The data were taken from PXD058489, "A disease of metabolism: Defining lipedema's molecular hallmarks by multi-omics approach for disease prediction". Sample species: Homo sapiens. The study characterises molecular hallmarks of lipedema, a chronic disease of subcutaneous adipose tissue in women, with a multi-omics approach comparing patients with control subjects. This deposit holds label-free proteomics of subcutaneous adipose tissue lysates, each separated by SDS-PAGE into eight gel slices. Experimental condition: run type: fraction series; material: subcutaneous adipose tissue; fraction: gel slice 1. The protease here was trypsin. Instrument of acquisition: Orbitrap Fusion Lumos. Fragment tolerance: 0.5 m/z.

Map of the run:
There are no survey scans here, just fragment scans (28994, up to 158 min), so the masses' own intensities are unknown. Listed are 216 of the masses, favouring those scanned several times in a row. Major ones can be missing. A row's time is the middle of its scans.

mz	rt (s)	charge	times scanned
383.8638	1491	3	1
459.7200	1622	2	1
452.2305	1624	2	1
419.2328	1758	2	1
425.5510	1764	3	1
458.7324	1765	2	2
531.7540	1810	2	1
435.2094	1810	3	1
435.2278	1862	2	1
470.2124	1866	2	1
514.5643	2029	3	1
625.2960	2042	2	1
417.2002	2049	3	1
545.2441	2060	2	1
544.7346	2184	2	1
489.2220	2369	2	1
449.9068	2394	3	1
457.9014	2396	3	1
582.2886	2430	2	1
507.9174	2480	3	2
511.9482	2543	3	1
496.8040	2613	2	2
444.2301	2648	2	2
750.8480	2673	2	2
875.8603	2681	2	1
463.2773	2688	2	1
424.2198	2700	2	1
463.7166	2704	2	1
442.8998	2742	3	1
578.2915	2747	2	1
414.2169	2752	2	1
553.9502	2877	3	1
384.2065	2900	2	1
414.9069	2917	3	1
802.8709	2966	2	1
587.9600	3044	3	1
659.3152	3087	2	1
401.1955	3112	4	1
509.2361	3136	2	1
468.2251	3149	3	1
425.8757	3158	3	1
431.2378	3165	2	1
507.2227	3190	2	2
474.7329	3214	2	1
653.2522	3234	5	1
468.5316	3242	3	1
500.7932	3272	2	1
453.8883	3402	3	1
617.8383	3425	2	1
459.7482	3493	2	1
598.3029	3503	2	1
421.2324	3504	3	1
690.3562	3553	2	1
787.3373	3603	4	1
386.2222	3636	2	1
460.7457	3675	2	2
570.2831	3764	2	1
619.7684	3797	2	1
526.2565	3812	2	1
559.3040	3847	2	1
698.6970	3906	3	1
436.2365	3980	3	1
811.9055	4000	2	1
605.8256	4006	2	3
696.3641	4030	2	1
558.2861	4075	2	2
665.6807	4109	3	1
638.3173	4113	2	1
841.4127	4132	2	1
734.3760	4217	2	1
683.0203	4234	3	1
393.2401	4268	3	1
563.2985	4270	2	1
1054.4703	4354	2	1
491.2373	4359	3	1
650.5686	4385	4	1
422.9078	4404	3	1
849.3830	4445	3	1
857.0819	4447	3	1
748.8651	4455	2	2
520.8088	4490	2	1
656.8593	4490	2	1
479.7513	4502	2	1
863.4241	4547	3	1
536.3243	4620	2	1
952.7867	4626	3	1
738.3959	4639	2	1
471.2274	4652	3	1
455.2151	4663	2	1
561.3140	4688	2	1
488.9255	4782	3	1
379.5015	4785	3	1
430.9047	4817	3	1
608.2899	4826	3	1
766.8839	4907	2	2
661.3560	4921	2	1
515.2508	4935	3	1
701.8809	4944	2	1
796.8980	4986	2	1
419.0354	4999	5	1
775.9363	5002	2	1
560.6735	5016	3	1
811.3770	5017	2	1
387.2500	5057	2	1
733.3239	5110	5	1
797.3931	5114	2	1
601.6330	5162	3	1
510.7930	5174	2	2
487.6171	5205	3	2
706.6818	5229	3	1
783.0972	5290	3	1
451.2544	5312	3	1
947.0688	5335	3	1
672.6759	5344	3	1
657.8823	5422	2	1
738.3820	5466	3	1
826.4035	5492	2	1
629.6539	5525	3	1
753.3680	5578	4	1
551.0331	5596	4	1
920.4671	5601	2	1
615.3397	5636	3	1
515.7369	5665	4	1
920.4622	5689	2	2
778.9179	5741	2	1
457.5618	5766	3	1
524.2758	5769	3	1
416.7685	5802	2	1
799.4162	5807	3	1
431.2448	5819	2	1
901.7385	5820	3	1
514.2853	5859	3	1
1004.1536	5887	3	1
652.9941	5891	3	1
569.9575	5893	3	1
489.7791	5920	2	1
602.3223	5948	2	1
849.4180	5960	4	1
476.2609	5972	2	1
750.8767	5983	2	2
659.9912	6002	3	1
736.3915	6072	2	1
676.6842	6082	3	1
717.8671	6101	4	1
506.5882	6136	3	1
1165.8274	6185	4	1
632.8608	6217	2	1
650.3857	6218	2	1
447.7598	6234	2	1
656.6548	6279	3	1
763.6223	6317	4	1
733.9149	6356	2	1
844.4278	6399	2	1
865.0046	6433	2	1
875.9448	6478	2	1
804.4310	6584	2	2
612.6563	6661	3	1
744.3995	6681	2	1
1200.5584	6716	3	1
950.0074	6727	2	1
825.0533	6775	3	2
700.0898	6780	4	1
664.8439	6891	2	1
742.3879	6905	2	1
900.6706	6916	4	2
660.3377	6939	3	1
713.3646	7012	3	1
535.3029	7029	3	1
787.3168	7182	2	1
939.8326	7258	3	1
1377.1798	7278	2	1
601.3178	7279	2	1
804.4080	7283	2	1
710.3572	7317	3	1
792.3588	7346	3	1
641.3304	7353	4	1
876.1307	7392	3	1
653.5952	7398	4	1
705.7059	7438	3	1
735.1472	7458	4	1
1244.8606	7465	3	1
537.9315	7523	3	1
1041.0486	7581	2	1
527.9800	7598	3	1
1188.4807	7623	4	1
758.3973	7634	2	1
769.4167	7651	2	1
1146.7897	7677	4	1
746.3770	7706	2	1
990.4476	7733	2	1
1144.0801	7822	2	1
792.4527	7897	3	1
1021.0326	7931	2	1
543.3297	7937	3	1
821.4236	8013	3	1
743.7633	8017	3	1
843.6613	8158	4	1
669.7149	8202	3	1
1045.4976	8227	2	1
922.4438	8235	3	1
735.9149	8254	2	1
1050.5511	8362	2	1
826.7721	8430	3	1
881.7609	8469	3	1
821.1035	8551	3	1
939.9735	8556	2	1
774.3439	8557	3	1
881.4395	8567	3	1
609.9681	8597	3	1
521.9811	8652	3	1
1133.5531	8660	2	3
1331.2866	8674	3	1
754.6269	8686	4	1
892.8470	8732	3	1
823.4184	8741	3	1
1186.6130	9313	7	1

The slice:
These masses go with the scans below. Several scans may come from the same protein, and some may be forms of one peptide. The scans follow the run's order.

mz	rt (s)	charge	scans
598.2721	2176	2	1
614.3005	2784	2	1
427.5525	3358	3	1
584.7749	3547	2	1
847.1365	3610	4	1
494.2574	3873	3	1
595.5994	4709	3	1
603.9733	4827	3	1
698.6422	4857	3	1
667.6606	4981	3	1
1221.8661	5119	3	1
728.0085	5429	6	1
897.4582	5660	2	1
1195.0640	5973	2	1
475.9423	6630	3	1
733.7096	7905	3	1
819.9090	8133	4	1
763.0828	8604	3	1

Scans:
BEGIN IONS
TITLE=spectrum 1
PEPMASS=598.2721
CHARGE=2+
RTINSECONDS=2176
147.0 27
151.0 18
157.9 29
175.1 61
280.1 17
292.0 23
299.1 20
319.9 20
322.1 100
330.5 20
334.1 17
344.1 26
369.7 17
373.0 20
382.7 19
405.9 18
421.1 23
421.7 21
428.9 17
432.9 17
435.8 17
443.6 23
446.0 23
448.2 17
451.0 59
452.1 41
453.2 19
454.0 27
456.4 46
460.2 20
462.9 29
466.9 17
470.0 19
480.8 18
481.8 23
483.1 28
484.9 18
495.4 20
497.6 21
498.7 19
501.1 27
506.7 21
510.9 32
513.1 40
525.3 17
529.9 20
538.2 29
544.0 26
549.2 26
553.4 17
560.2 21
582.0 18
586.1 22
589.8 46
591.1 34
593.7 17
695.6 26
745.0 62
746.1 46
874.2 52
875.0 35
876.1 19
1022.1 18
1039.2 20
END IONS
Peaks accounted for: 322.1 is y2 | 745.0 is b6 | 175.1 is y1 | 451.0 is y3 | 874.2 is b7 | 456.4 is y7 2+ | 483.1 is b4-H2O | 501.1 is b4 | 344.1 is a3 | 1039.2 is y8
Top hit: RQSEEDEFR [98%]

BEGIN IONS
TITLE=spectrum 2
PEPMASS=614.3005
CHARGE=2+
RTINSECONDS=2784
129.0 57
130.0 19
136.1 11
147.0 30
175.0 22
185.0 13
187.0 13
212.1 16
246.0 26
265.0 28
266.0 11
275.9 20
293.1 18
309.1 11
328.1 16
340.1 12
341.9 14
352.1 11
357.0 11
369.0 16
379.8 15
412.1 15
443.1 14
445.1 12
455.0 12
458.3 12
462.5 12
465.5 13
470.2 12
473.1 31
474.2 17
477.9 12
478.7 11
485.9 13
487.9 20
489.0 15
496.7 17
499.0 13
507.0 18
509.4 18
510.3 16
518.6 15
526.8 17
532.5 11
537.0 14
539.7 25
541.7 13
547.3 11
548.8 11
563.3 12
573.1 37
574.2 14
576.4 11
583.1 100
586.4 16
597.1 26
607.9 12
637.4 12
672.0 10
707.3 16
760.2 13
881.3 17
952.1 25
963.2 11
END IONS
Peaks accounted for: 129.0 is y1-H2O | 573.1 is b5-H2O | 147.0 is y1 | 246.0 is y2 | 275.9 is b2 | 881.3 is y7 | 474.2 is y4 | 328.1 is y3-NH3 | 574.2 is b5-H2O M+1 | 136.1 is Imm-Y
Top hit: M[+15.9949]KAEDYEVVK [99%]

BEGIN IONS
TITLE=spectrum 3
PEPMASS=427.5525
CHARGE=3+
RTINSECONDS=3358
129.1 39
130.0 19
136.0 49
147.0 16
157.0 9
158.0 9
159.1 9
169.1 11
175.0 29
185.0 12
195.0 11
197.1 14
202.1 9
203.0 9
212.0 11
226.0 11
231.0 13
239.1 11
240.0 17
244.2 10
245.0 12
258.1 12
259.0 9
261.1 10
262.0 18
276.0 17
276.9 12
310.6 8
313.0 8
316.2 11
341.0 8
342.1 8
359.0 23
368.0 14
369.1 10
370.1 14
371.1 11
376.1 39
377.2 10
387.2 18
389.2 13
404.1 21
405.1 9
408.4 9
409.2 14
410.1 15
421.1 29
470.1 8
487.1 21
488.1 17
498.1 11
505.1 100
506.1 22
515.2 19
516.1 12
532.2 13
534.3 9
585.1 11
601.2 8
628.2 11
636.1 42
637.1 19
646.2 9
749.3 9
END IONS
Peaks accounted for: 505.1 is y4 | 636.1 is y5 | 376.1 is y3 | 129.1 is b2 2+ | 175.0 is y1 | 506.1 is y4 M+1 | 404.1 is b3 | 487.1 is y4-H2O | 515.2 is b4-NH3 | 637.1 is y5 M+1 | 262.0 is y2 | 240.0 is b2-NH3 | 532.2 is b4 | 245.0 is y2-NH3 | 239.1 is b2-H2O | 377.2 is y3 M+1 | 158.0 is y1-NH3 | 749.3 is y6
Top hit: KQFQLMENSR [99%]

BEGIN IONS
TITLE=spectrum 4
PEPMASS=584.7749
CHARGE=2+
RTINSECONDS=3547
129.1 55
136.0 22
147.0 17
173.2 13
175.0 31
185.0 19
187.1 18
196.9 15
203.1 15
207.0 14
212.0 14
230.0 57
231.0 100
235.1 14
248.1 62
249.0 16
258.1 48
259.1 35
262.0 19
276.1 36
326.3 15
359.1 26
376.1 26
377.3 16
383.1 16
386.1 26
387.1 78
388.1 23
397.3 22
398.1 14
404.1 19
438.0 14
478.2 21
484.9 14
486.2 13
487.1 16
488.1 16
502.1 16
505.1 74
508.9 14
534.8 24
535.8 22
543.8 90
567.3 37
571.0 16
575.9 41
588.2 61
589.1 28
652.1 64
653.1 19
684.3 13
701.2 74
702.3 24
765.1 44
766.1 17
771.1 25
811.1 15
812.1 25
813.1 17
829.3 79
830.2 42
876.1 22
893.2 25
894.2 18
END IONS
Relative to scan 3, the neutral mass is about 112.10 Da lighter. Recurring here: scan 3's y1, y2 and y4.
Peaks accounted for: 387.1 is b3-NH3 | 505.1 is y4 | 652.1 is y5 | 248.1 is a2 | 258.1 is b2-H2O | 765.1 is y6 | 575.9 is precursor-H2O 2+ | 276.1 is b2 | 175.0 is y1 | 376.1 is y3 or a3 | 359.1 is y3-NH3 | 386.1 is b3-H2O | 893.2 is y7 | 388.1 is b3-NH3 M+1 | 404.1 is b3 | 653.1 is y5 M+1 | 262.0 is y2 | 894.2 is y7 M+1 | 766.1 is y6 M+1 | 487.1 is y4-H2O | 383.1 is y6 2+
Top hit: QFQLM[+15.9949]ENSR [99%]

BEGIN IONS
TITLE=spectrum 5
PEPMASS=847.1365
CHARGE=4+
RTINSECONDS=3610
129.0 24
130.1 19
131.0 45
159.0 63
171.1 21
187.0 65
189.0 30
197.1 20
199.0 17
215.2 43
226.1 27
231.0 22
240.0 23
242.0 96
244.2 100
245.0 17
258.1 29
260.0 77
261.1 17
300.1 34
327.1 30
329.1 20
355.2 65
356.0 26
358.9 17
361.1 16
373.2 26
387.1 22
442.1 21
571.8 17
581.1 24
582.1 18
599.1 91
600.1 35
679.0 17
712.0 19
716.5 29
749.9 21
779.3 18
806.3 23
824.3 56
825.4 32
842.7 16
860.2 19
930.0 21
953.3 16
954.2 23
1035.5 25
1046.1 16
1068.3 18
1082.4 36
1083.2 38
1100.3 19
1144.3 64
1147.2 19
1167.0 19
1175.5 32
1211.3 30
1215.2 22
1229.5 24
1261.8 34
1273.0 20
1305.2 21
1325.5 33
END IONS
Peaks accounted for: 244.2 is y2 | 242.0 is b3-H2O | 599.1 is y5 | 260.0 is b3 | 187.0 is y3 2+ or b4 2+ | 159.0 is b2 | 824.3 is y7 | 131.0 is a2 | 1082.4 is y9 | 600.1 is y5 M+1 | 300.1 is y5 2+ | 1261.8 is y22 2+ | 1325.5 is y12 | 1175.5 is y20 2+ | 825.4 is y7 M+1 | 1211.3 is y21 2+ | 226.1 is y2-H2O | 373.2 is y3 or b4 | 581.1 is y5-H2O | 129.0 is y1-H2O | 806.3 is y7-H2O | 442.1 is b5-H2O | 1305.2 is y23 2+ | 930.0 is y16 2+ | 1273.0 is b24-NH3 2+ or b24-H2O 2+ | 1100.3 is y30 3+ | 712.0 is y18 3+ | 842.7 is precursor-H2O 4+ | 953.3 is y8
Top hit: SATLSSTESTASEM[+15.9949]QEEM[+15.9949]KGSVEEPKPEEPK [99%]

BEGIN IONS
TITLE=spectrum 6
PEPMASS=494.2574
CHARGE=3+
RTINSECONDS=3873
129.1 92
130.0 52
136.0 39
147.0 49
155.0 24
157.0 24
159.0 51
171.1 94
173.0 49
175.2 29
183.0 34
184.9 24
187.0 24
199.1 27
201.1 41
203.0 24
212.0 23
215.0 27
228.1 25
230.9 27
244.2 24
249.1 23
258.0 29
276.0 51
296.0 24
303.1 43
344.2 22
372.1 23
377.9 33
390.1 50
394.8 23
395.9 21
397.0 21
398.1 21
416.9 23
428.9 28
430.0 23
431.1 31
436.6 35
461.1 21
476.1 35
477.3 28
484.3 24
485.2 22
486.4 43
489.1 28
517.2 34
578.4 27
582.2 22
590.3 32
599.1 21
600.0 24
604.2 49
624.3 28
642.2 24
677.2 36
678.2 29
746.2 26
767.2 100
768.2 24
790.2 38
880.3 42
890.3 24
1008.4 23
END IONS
Peaks accounted for: 129.1 is y1-H2O | 390.1 is y3 | 147.0 is y1 | 173.0 is a2 | 201.1 is b2 | 790.2 is y7 | 677.2 is y6 | 590.3 is y5 | 489.1 is y4 | 296.0 is b3-H2O or y5 2+ | 372.1 is y3-H2O | 461.1 is b4
Top hit: EALM[+15.9949]TELSTVKDK [99%]

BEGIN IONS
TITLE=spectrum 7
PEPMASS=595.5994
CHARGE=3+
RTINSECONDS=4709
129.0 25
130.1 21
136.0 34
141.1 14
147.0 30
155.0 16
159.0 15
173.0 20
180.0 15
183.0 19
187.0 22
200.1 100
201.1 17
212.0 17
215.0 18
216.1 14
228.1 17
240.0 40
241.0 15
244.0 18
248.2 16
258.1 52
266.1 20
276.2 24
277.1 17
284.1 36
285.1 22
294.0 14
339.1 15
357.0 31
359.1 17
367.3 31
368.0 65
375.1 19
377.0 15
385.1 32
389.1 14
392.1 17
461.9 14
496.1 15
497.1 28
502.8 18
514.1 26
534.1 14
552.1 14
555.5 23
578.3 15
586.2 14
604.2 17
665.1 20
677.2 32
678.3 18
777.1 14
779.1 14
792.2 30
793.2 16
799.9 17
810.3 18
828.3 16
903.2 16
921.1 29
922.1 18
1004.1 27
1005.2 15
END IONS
Peaks accounted for: 200.1 is a2 | 368.0 is y3-NH3 | 284.1 is y2 | 136.0 is Imm-Y | 385.1 is y3 | 677.2 is y5 | 357.0 is y8 3+ or b3-H2O | 147.0 is y1 | 792.2 is y6 | 497.1 is b8 2+ or y4-NH3 | 514.1 is y4 | 375.1 is b3 | 678.3 is y5 M+1 | 228.1 is b2 | 604.2 is b5 | 793.2 is y6 M+1 | 496.1 is y4-H2O | 339.1 is y5 2+ | 586.2 is b5-H2O | 779.1 is y12 2+
Top hit: NLM[+15.9949]QTLM[+15.9949]EDYETHK [99%]

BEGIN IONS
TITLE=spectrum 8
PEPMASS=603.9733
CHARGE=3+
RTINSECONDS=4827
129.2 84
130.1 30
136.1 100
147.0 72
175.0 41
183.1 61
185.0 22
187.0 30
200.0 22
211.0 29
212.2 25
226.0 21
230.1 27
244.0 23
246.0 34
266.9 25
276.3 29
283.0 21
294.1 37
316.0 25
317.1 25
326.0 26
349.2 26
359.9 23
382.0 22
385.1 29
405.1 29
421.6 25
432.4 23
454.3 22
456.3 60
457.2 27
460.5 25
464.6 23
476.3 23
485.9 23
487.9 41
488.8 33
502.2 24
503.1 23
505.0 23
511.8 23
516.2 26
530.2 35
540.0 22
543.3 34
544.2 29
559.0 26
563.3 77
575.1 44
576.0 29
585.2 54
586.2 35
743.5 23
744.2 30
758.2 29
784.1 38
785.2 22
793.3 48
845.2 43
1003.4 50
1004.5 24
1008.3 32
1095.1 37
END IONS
Peaks accounted for: 136.1 is Imm-Y | 147.0 is y1 | 456.3 is y4 | 1003.4 is y9 | 793.3 is y7 | 175.0 is b2 | 543.3 is y5 | 246.0 is y2 | 1004.5 is y9 M+1 | 502.2 is y9 2+ | 359.9 is b4
Top hit: SSQGATQM[+15.9949]PLYSSPIVK [99%]

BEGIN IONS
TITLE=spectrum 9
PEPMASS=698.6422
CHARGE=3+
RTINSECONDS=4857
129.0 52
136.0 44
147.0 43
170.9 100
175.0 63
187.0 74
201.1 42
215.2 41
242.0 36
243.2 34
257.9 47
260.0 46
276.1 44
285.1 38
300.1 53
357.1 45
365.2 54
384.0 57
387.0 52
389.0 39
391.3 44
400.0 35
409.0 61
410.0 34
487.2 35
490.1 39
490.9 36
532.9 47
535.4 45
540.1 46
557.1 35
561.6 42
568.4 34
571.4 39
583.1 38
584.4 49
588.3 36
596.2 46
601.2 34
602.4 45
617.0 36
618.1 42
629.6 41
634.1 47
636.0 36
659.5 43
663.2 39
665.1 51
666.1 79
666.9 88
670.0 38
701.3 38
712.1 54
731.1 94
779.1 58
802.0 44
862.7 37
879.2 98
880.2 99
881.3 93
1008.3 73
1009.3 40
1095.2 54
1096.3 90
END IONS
Peaks accounted for: 540.1 is b9 2+ | 391.3 is y3 | 276.1 is y2 | 147.0 is y1 | 618.1 is y5 | 490.1 is y4 | 568.4 is b10 2+
Top hit: NHDEM[+15.9949]SFNSGDIIQVDEK [99%]

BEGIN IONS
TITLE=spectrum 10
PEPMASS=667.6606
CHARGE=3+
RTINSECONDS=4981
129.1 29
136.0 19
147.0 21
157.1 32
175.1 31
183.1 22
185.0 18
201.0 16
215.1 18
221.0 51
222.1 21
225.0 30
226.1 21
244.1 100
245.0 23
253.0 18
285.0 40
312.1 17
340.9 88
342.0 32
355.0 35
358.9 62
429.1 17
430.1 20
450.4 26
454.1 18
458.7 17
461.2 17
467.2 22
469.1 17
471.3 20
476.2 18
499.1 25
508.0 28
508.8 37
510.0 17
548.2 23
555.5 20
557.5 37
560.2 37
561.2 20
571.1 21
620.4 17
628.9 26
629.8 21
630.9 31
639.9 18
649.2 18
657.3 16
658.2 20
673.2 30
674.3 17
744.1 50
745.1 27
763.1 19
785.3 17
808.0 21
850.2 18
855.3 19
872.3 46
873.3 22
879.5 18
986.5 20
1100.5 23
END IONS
Peaks accounted for: none
Top hit: no peptide assigned

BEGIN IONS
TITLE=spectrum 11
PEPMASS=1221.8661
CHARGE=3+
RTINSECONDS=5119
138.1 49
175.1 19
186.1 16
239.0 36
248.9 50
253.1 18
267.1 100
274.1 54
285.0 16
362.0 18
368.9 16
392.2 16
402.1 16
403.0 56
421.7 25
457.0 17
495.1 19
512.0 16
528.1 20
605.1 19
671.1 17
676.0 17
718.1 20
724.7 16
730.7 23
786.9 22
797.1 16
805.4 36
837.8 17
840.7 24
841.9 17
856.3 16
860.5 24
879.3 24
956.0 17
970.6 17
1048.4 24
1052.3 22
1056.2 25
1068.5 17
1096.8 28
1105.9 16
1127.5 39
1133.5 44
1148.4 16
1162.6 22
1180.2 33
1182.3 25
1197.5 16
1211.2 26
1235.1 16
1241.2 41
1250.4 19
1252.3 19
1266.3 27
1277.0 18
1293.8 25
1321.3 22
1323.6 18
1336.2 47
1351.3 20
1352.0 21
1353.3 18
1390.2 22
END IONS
Peaks accounted for: none
Top hit: unknown

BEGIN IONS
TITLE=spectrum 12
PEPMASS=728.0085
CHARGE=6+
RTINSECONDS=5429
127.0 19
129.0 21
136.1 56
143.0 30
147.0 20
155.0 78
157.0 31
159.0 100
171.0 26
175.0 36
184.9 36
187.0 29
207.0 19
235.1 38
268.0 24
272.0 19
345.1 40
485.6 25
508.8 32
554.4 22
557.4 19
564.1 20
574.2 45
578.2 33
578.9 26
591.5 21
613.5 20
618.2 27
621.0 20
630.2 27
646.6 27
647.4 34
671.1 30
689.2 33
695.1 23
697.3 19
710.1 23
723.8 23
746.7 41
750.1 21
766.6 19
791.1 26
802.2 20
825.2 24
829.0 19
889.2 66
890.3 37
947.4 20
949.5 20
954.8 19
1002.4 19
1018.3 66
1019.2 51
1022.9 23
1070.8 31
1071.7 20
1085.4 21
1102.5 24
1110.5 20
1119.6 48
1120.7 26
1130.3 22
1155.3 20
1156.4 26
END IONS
Peaks accounted for: 159.0 is a2 | 889.2 is y8 | 1018.3 is y9 | 136.1 is Imm-Y | 1019.2 is y9 M+1 | 1119.6 is y20 2+ | 574.2 is y5 | 746.7 is y20 3+ | 345.1 is y3 | 890.3 is y8 M+1 | 175.0 is y1 | 689.2 is y6 | 578.2 is y10 2+ | 157.0 is y1-H2O | 187.0 is b2 | 802.2 is y7 | 1155.3 is y10
Top hit: SVPGITSTPHPM[+15.9949]DHPSAFYSPPHN[+0.9840]GLLTDHHESLDNDVAR [55%]; alternatively SVP[+15.9949]GITSTPHPMDHPSAFYSPPHN[+0.9840]GLLTDHHESLDNDVAR [10%]
The doubt is over which residue is modified.

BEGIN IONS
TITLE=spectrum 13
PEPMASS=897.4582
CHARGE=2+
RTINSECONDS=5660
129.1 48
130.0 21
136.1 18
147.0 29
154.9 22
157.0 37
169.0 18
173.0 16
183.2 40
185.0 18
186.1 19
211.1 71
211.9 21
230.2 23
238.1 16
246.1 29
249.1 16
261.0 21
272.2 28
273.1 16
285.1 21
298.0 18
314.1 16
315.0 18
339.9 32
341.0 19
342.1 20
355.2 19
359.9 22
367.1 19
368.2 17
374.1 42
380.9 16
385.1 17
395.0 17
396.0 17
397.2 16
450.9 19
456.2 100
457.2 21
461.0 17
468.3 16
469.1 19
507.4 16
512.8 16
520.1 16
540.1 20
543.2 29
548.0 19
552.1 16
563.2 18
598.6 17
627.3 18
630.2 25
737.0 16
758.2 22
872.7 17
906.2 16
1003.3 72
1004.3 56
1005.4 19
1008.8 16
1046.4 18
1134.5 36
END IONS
Relative to scan 8, this peptide measures about 16.00 Da lighter. Recurring here: that scan's b4, y2, y4, y5 and y9.
Peaks accounted for: 456.2 is y4 | 1003.3 is y9 | 1004.3 is y9 M+1 | 129.1 is y1-H2O | 157.0 is b2-H2O | 1134.5 is y10 | 543.2 is y5 | 147.0 is y1 or a2 | 246.1 is y2 | 630.2 is y6 | 359.9 is b4 | 285.1 is b3-H2O | 457.2 is y4 M+1 | 342.1 is y3-NH3 or b4-H2O | 136.1 is Imm-Y
Top hit: SSQGATQMPLYSSPIVK [99%]

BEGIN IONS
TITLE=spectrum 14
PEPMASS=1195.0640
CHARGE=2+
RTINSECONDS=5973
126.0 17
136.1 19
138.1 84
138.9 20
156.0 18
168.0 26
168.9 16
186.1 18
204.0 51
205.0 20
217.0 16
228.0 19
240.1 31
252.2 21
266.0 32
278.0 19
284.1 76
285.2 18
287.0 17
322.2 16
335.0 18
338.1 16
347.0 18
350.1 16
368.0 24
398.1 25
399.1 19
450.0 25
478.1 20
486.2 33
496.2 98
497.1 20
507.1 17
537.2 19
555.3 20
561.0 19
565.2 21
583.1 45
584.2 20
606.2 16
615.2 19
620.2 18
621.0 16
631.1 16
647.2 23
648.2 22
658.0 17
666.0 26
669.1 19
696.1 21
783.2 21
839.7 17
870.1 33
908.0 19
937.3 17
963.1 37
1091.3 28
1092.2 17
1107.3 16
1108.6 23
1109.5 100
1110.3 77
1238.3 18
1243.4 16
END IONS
Peaks accounted for: 1109.5 is y11 | 496.2 is y4 | 1110.3 is y11 M+1 | 284.1 is y2 | 583.1 is y5 | 870.1 is y8 | 266.0 is y2-H2O | 1091.3 is y11-H2O | 666.0 is b6 | 783.2 is y7 | 565.2 is y5-H2O | 696.1 is y6 | 497.1 is y4 M+1 | 555.3 is y11 2+ | 584.2 is y5 M+1 | 478.1 is y4-H2O | 136.1 is Imm-Y | 908.0 is b9-NH3 | 1238.3 is y12 | 1092.2 is y11-H2O M+1 | 217.0 is b2
Top hit: SEGDNYSATLLEPAASSLSPDHK [99%]

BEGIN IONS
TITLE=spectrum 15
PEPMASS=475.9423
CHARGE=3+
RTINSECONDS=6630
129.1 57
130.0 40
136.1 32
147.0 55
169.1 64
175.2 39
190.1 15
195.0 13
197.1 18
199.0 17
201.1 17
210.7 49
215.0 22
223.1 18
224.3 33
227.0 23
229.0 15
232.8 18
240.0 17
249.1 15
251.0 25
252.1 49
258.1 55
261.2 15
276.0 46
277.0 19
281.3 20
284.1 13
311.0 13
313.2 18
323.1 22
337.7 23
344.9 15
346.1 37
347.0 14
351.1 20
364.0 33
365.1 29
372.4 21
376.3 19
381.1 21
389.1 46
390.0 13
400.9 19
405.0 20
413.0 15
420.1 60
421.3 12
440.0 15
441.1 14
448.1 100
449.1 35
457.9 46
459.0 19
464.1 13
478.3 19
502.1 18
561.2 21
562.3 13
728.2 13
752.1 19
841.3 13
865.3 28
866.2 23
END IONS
Peaks accounted for: 258.1 is b2 | 389.1 is y3 or b3 | 276.0 is y2 | 175.2 is y1 | 502.1 is b4 | 240.0 is b2-H2O | 195.0 is b3 2+ or y3 2+
Top hit: TRMILFKM[+15.9949]LTR [25%]; alternatively TRM[+15.9949]ILFKMLTR [10%]
The doubt is over which residue is modified.

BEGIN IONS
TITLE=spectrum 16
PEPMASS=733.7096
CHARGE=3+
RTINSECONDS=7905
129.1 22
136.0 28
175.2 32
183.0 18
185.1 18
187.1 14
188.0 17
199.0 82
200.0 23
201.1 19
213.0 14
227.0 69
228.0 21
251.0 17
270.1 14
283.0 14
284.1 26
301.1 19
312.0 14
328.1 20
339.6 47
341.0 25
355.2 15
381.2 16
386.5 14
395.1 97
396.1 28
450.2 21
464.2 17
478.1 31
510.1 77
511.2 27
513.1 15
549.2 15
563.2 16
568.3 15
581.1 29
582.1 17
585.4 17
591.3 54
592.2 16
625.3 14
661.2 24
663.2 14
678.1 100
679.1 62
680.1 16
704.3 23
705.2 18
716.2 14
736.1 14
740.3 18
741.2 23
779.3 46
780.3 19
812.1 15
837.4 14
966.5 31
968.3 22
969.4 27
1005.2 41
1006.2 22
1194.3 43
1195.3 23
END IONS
Peaks accounted for: 678.1 is y6 | 395.1 is y3 | 199.0 is a2 | 510.1 is y4 | 227.0 is b2 | 591.3 is b6 | 339.6 is y6 2+ | 779.3 is y7 | 1005.2 is y9 | 175.2 is y1 | 966.5 is b9 | 581.1 is y5 | 396.1 is y3 M+1 | 136.0 is Imm-Y | 511.2 is y4 M+1 | 284.1 is b3 | 661.2 is y6-NH3 | 704.3 is b7 | 1006.2 is y9 M+1 | 780.3 is y7 M+1 | 563.2 is y5-H2O or a6 | 592.2 is b6 M+1 | 355.2 is a4
Top hit: LLGVAHLFDLDPETPAN[+0.9840]GYR [90%]

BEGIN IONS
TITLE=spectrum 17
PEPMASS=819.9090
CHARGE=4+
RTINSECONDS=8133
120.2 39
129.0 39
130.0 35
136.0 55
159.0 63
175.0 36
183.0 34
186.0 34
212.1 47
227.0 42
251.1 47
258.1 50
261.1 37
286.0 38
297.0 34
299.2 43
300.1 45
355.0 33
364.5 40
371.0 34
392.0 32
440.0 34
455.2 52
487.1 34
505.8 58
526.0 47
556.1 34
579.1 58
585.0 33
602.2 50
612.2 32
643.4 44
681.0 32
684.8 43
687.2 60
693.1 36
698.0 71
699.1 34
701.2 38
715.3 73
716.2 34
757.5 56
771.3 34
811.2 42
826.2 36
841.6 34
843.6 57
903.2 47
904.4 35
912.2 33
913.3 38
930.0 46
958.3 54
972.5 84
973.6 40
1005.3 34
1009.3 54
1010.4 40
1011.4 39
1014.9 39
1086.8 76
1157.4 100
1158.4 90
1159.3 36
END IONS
Peaks accounted for: 1157.4 is y9 | 1158.4 is y9 M+1 | 972.5 is b8 | 715.3 is b6 | 698.0 is y5 | 958.3 is y7 | 455.2 is b4 | 602.2 is b5 | 930.0 is y16 2+ | 299.2 is a3 | 811.2 is y6 | 973.6 is b8 M+1 | 129.0 is a1 | 175.0 is y1 | 699.1 is y5 M+1 | 716.2 is b6 M+1 | 186.0 is a2
Top hit: RGIQFLQEQGM[+15.9949]LGTSVEDIAQFLHQEER picked at isotope +1 [98%]

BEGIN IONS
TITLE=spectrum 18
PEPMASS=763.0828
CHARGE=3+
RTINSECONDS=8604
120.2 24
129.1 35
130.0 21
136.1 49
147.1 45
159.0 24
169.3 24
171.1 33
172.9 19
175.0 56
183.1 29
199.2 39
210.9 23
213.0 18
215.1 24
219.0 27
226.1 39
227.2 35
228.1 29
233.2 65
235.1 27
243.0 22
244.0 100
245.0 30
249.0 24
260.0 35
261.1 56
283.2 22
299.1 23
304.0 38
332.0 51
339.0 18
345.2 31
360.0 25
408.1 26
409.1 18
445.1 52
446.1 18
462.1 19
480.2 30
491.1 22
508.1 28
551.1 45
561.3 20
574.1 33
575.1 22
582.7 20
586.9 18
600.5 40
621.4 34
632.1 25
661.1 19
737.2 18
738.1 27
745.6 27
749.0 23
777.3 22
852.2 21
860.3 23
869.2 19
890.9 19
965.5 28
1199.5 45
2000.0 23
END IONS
Peaks accounted for: none
Top hit: no confident match

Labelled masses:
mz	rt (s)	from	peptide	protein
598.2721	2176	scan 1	RQSEEDEFR	PALM2AKAP2
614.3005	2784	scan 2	M[+15.9949]KAEDYEVVK	ROCK1
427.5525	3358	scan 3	KQFQLMENSR	PALM2AKAP2
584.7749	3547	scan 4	QFQLM[+15.9949]ENSR	PALM2AKAP2
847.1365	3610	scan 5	SATLSSTESTASEM[+15.9949]QEEM[+15.9949]KGSVEEPKPEEPK	AKAP12
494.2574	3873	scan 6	EALM[+15.9949]TELSTVKDK	EEA1
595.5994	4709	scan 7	NLM[+15.9949]QTLM[+15.9949]EDYETHK	PALM2AKAP2
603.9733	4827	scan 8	SSQGATQM[+15.9949]PLYSSPIVK	LIPE
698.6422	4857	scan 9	NHDEM[+15.9949]SFNSGDIIQVDEK	ITSN2
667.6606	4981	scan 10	unlabelled	-
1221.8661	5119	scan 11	unlabelled	-
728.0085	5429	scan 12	SVPGITSTPHPM[+15.9949]DHPSAFYSPPHN[+0.9840]GLLTDHHESLDNDVAR (uncertain)	PALM2AKAP2, if the peptide is right
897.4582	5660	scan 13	SSQGATQMPLYSSPIVK	LIPE
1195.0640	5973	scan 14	SEGDNYSATLLEPAASSLSPDHK	PALM2AKAP2
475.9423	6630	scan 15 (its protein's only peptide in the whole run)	TRMILFKM[+15.9949]LTR (only a guess)	RIOK1, if the peptide is right (rests on one peptide)
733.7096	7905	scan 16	LLGVAHLFDLDPETPAN[+0.9840]GYR	LIPE
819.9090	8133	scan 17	RGIQFLQEQGM[+15.9949]LGTSVEDIAQFLHQEER picked at isotope +1	ARFGEF2
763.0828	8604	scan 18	unlabelled	-

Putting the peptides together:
- Scans 1, 3, 4, 7 and 14: 5 peptides of PALM2-AKAP2 fusion protein (PALM2AKAP2, Q9Y2D5). These scans cover residues 68-76, 208-230, 559-568 and 1034-1047 of its 1103 residues. Scan 12 may belong here too.
- Scans 8, 13 and 16: 2 peptides of Hormone-sensitive lipase (LIPE, Q05469). These scans cover residues 355-374 and 950-966 of its 1076 residues.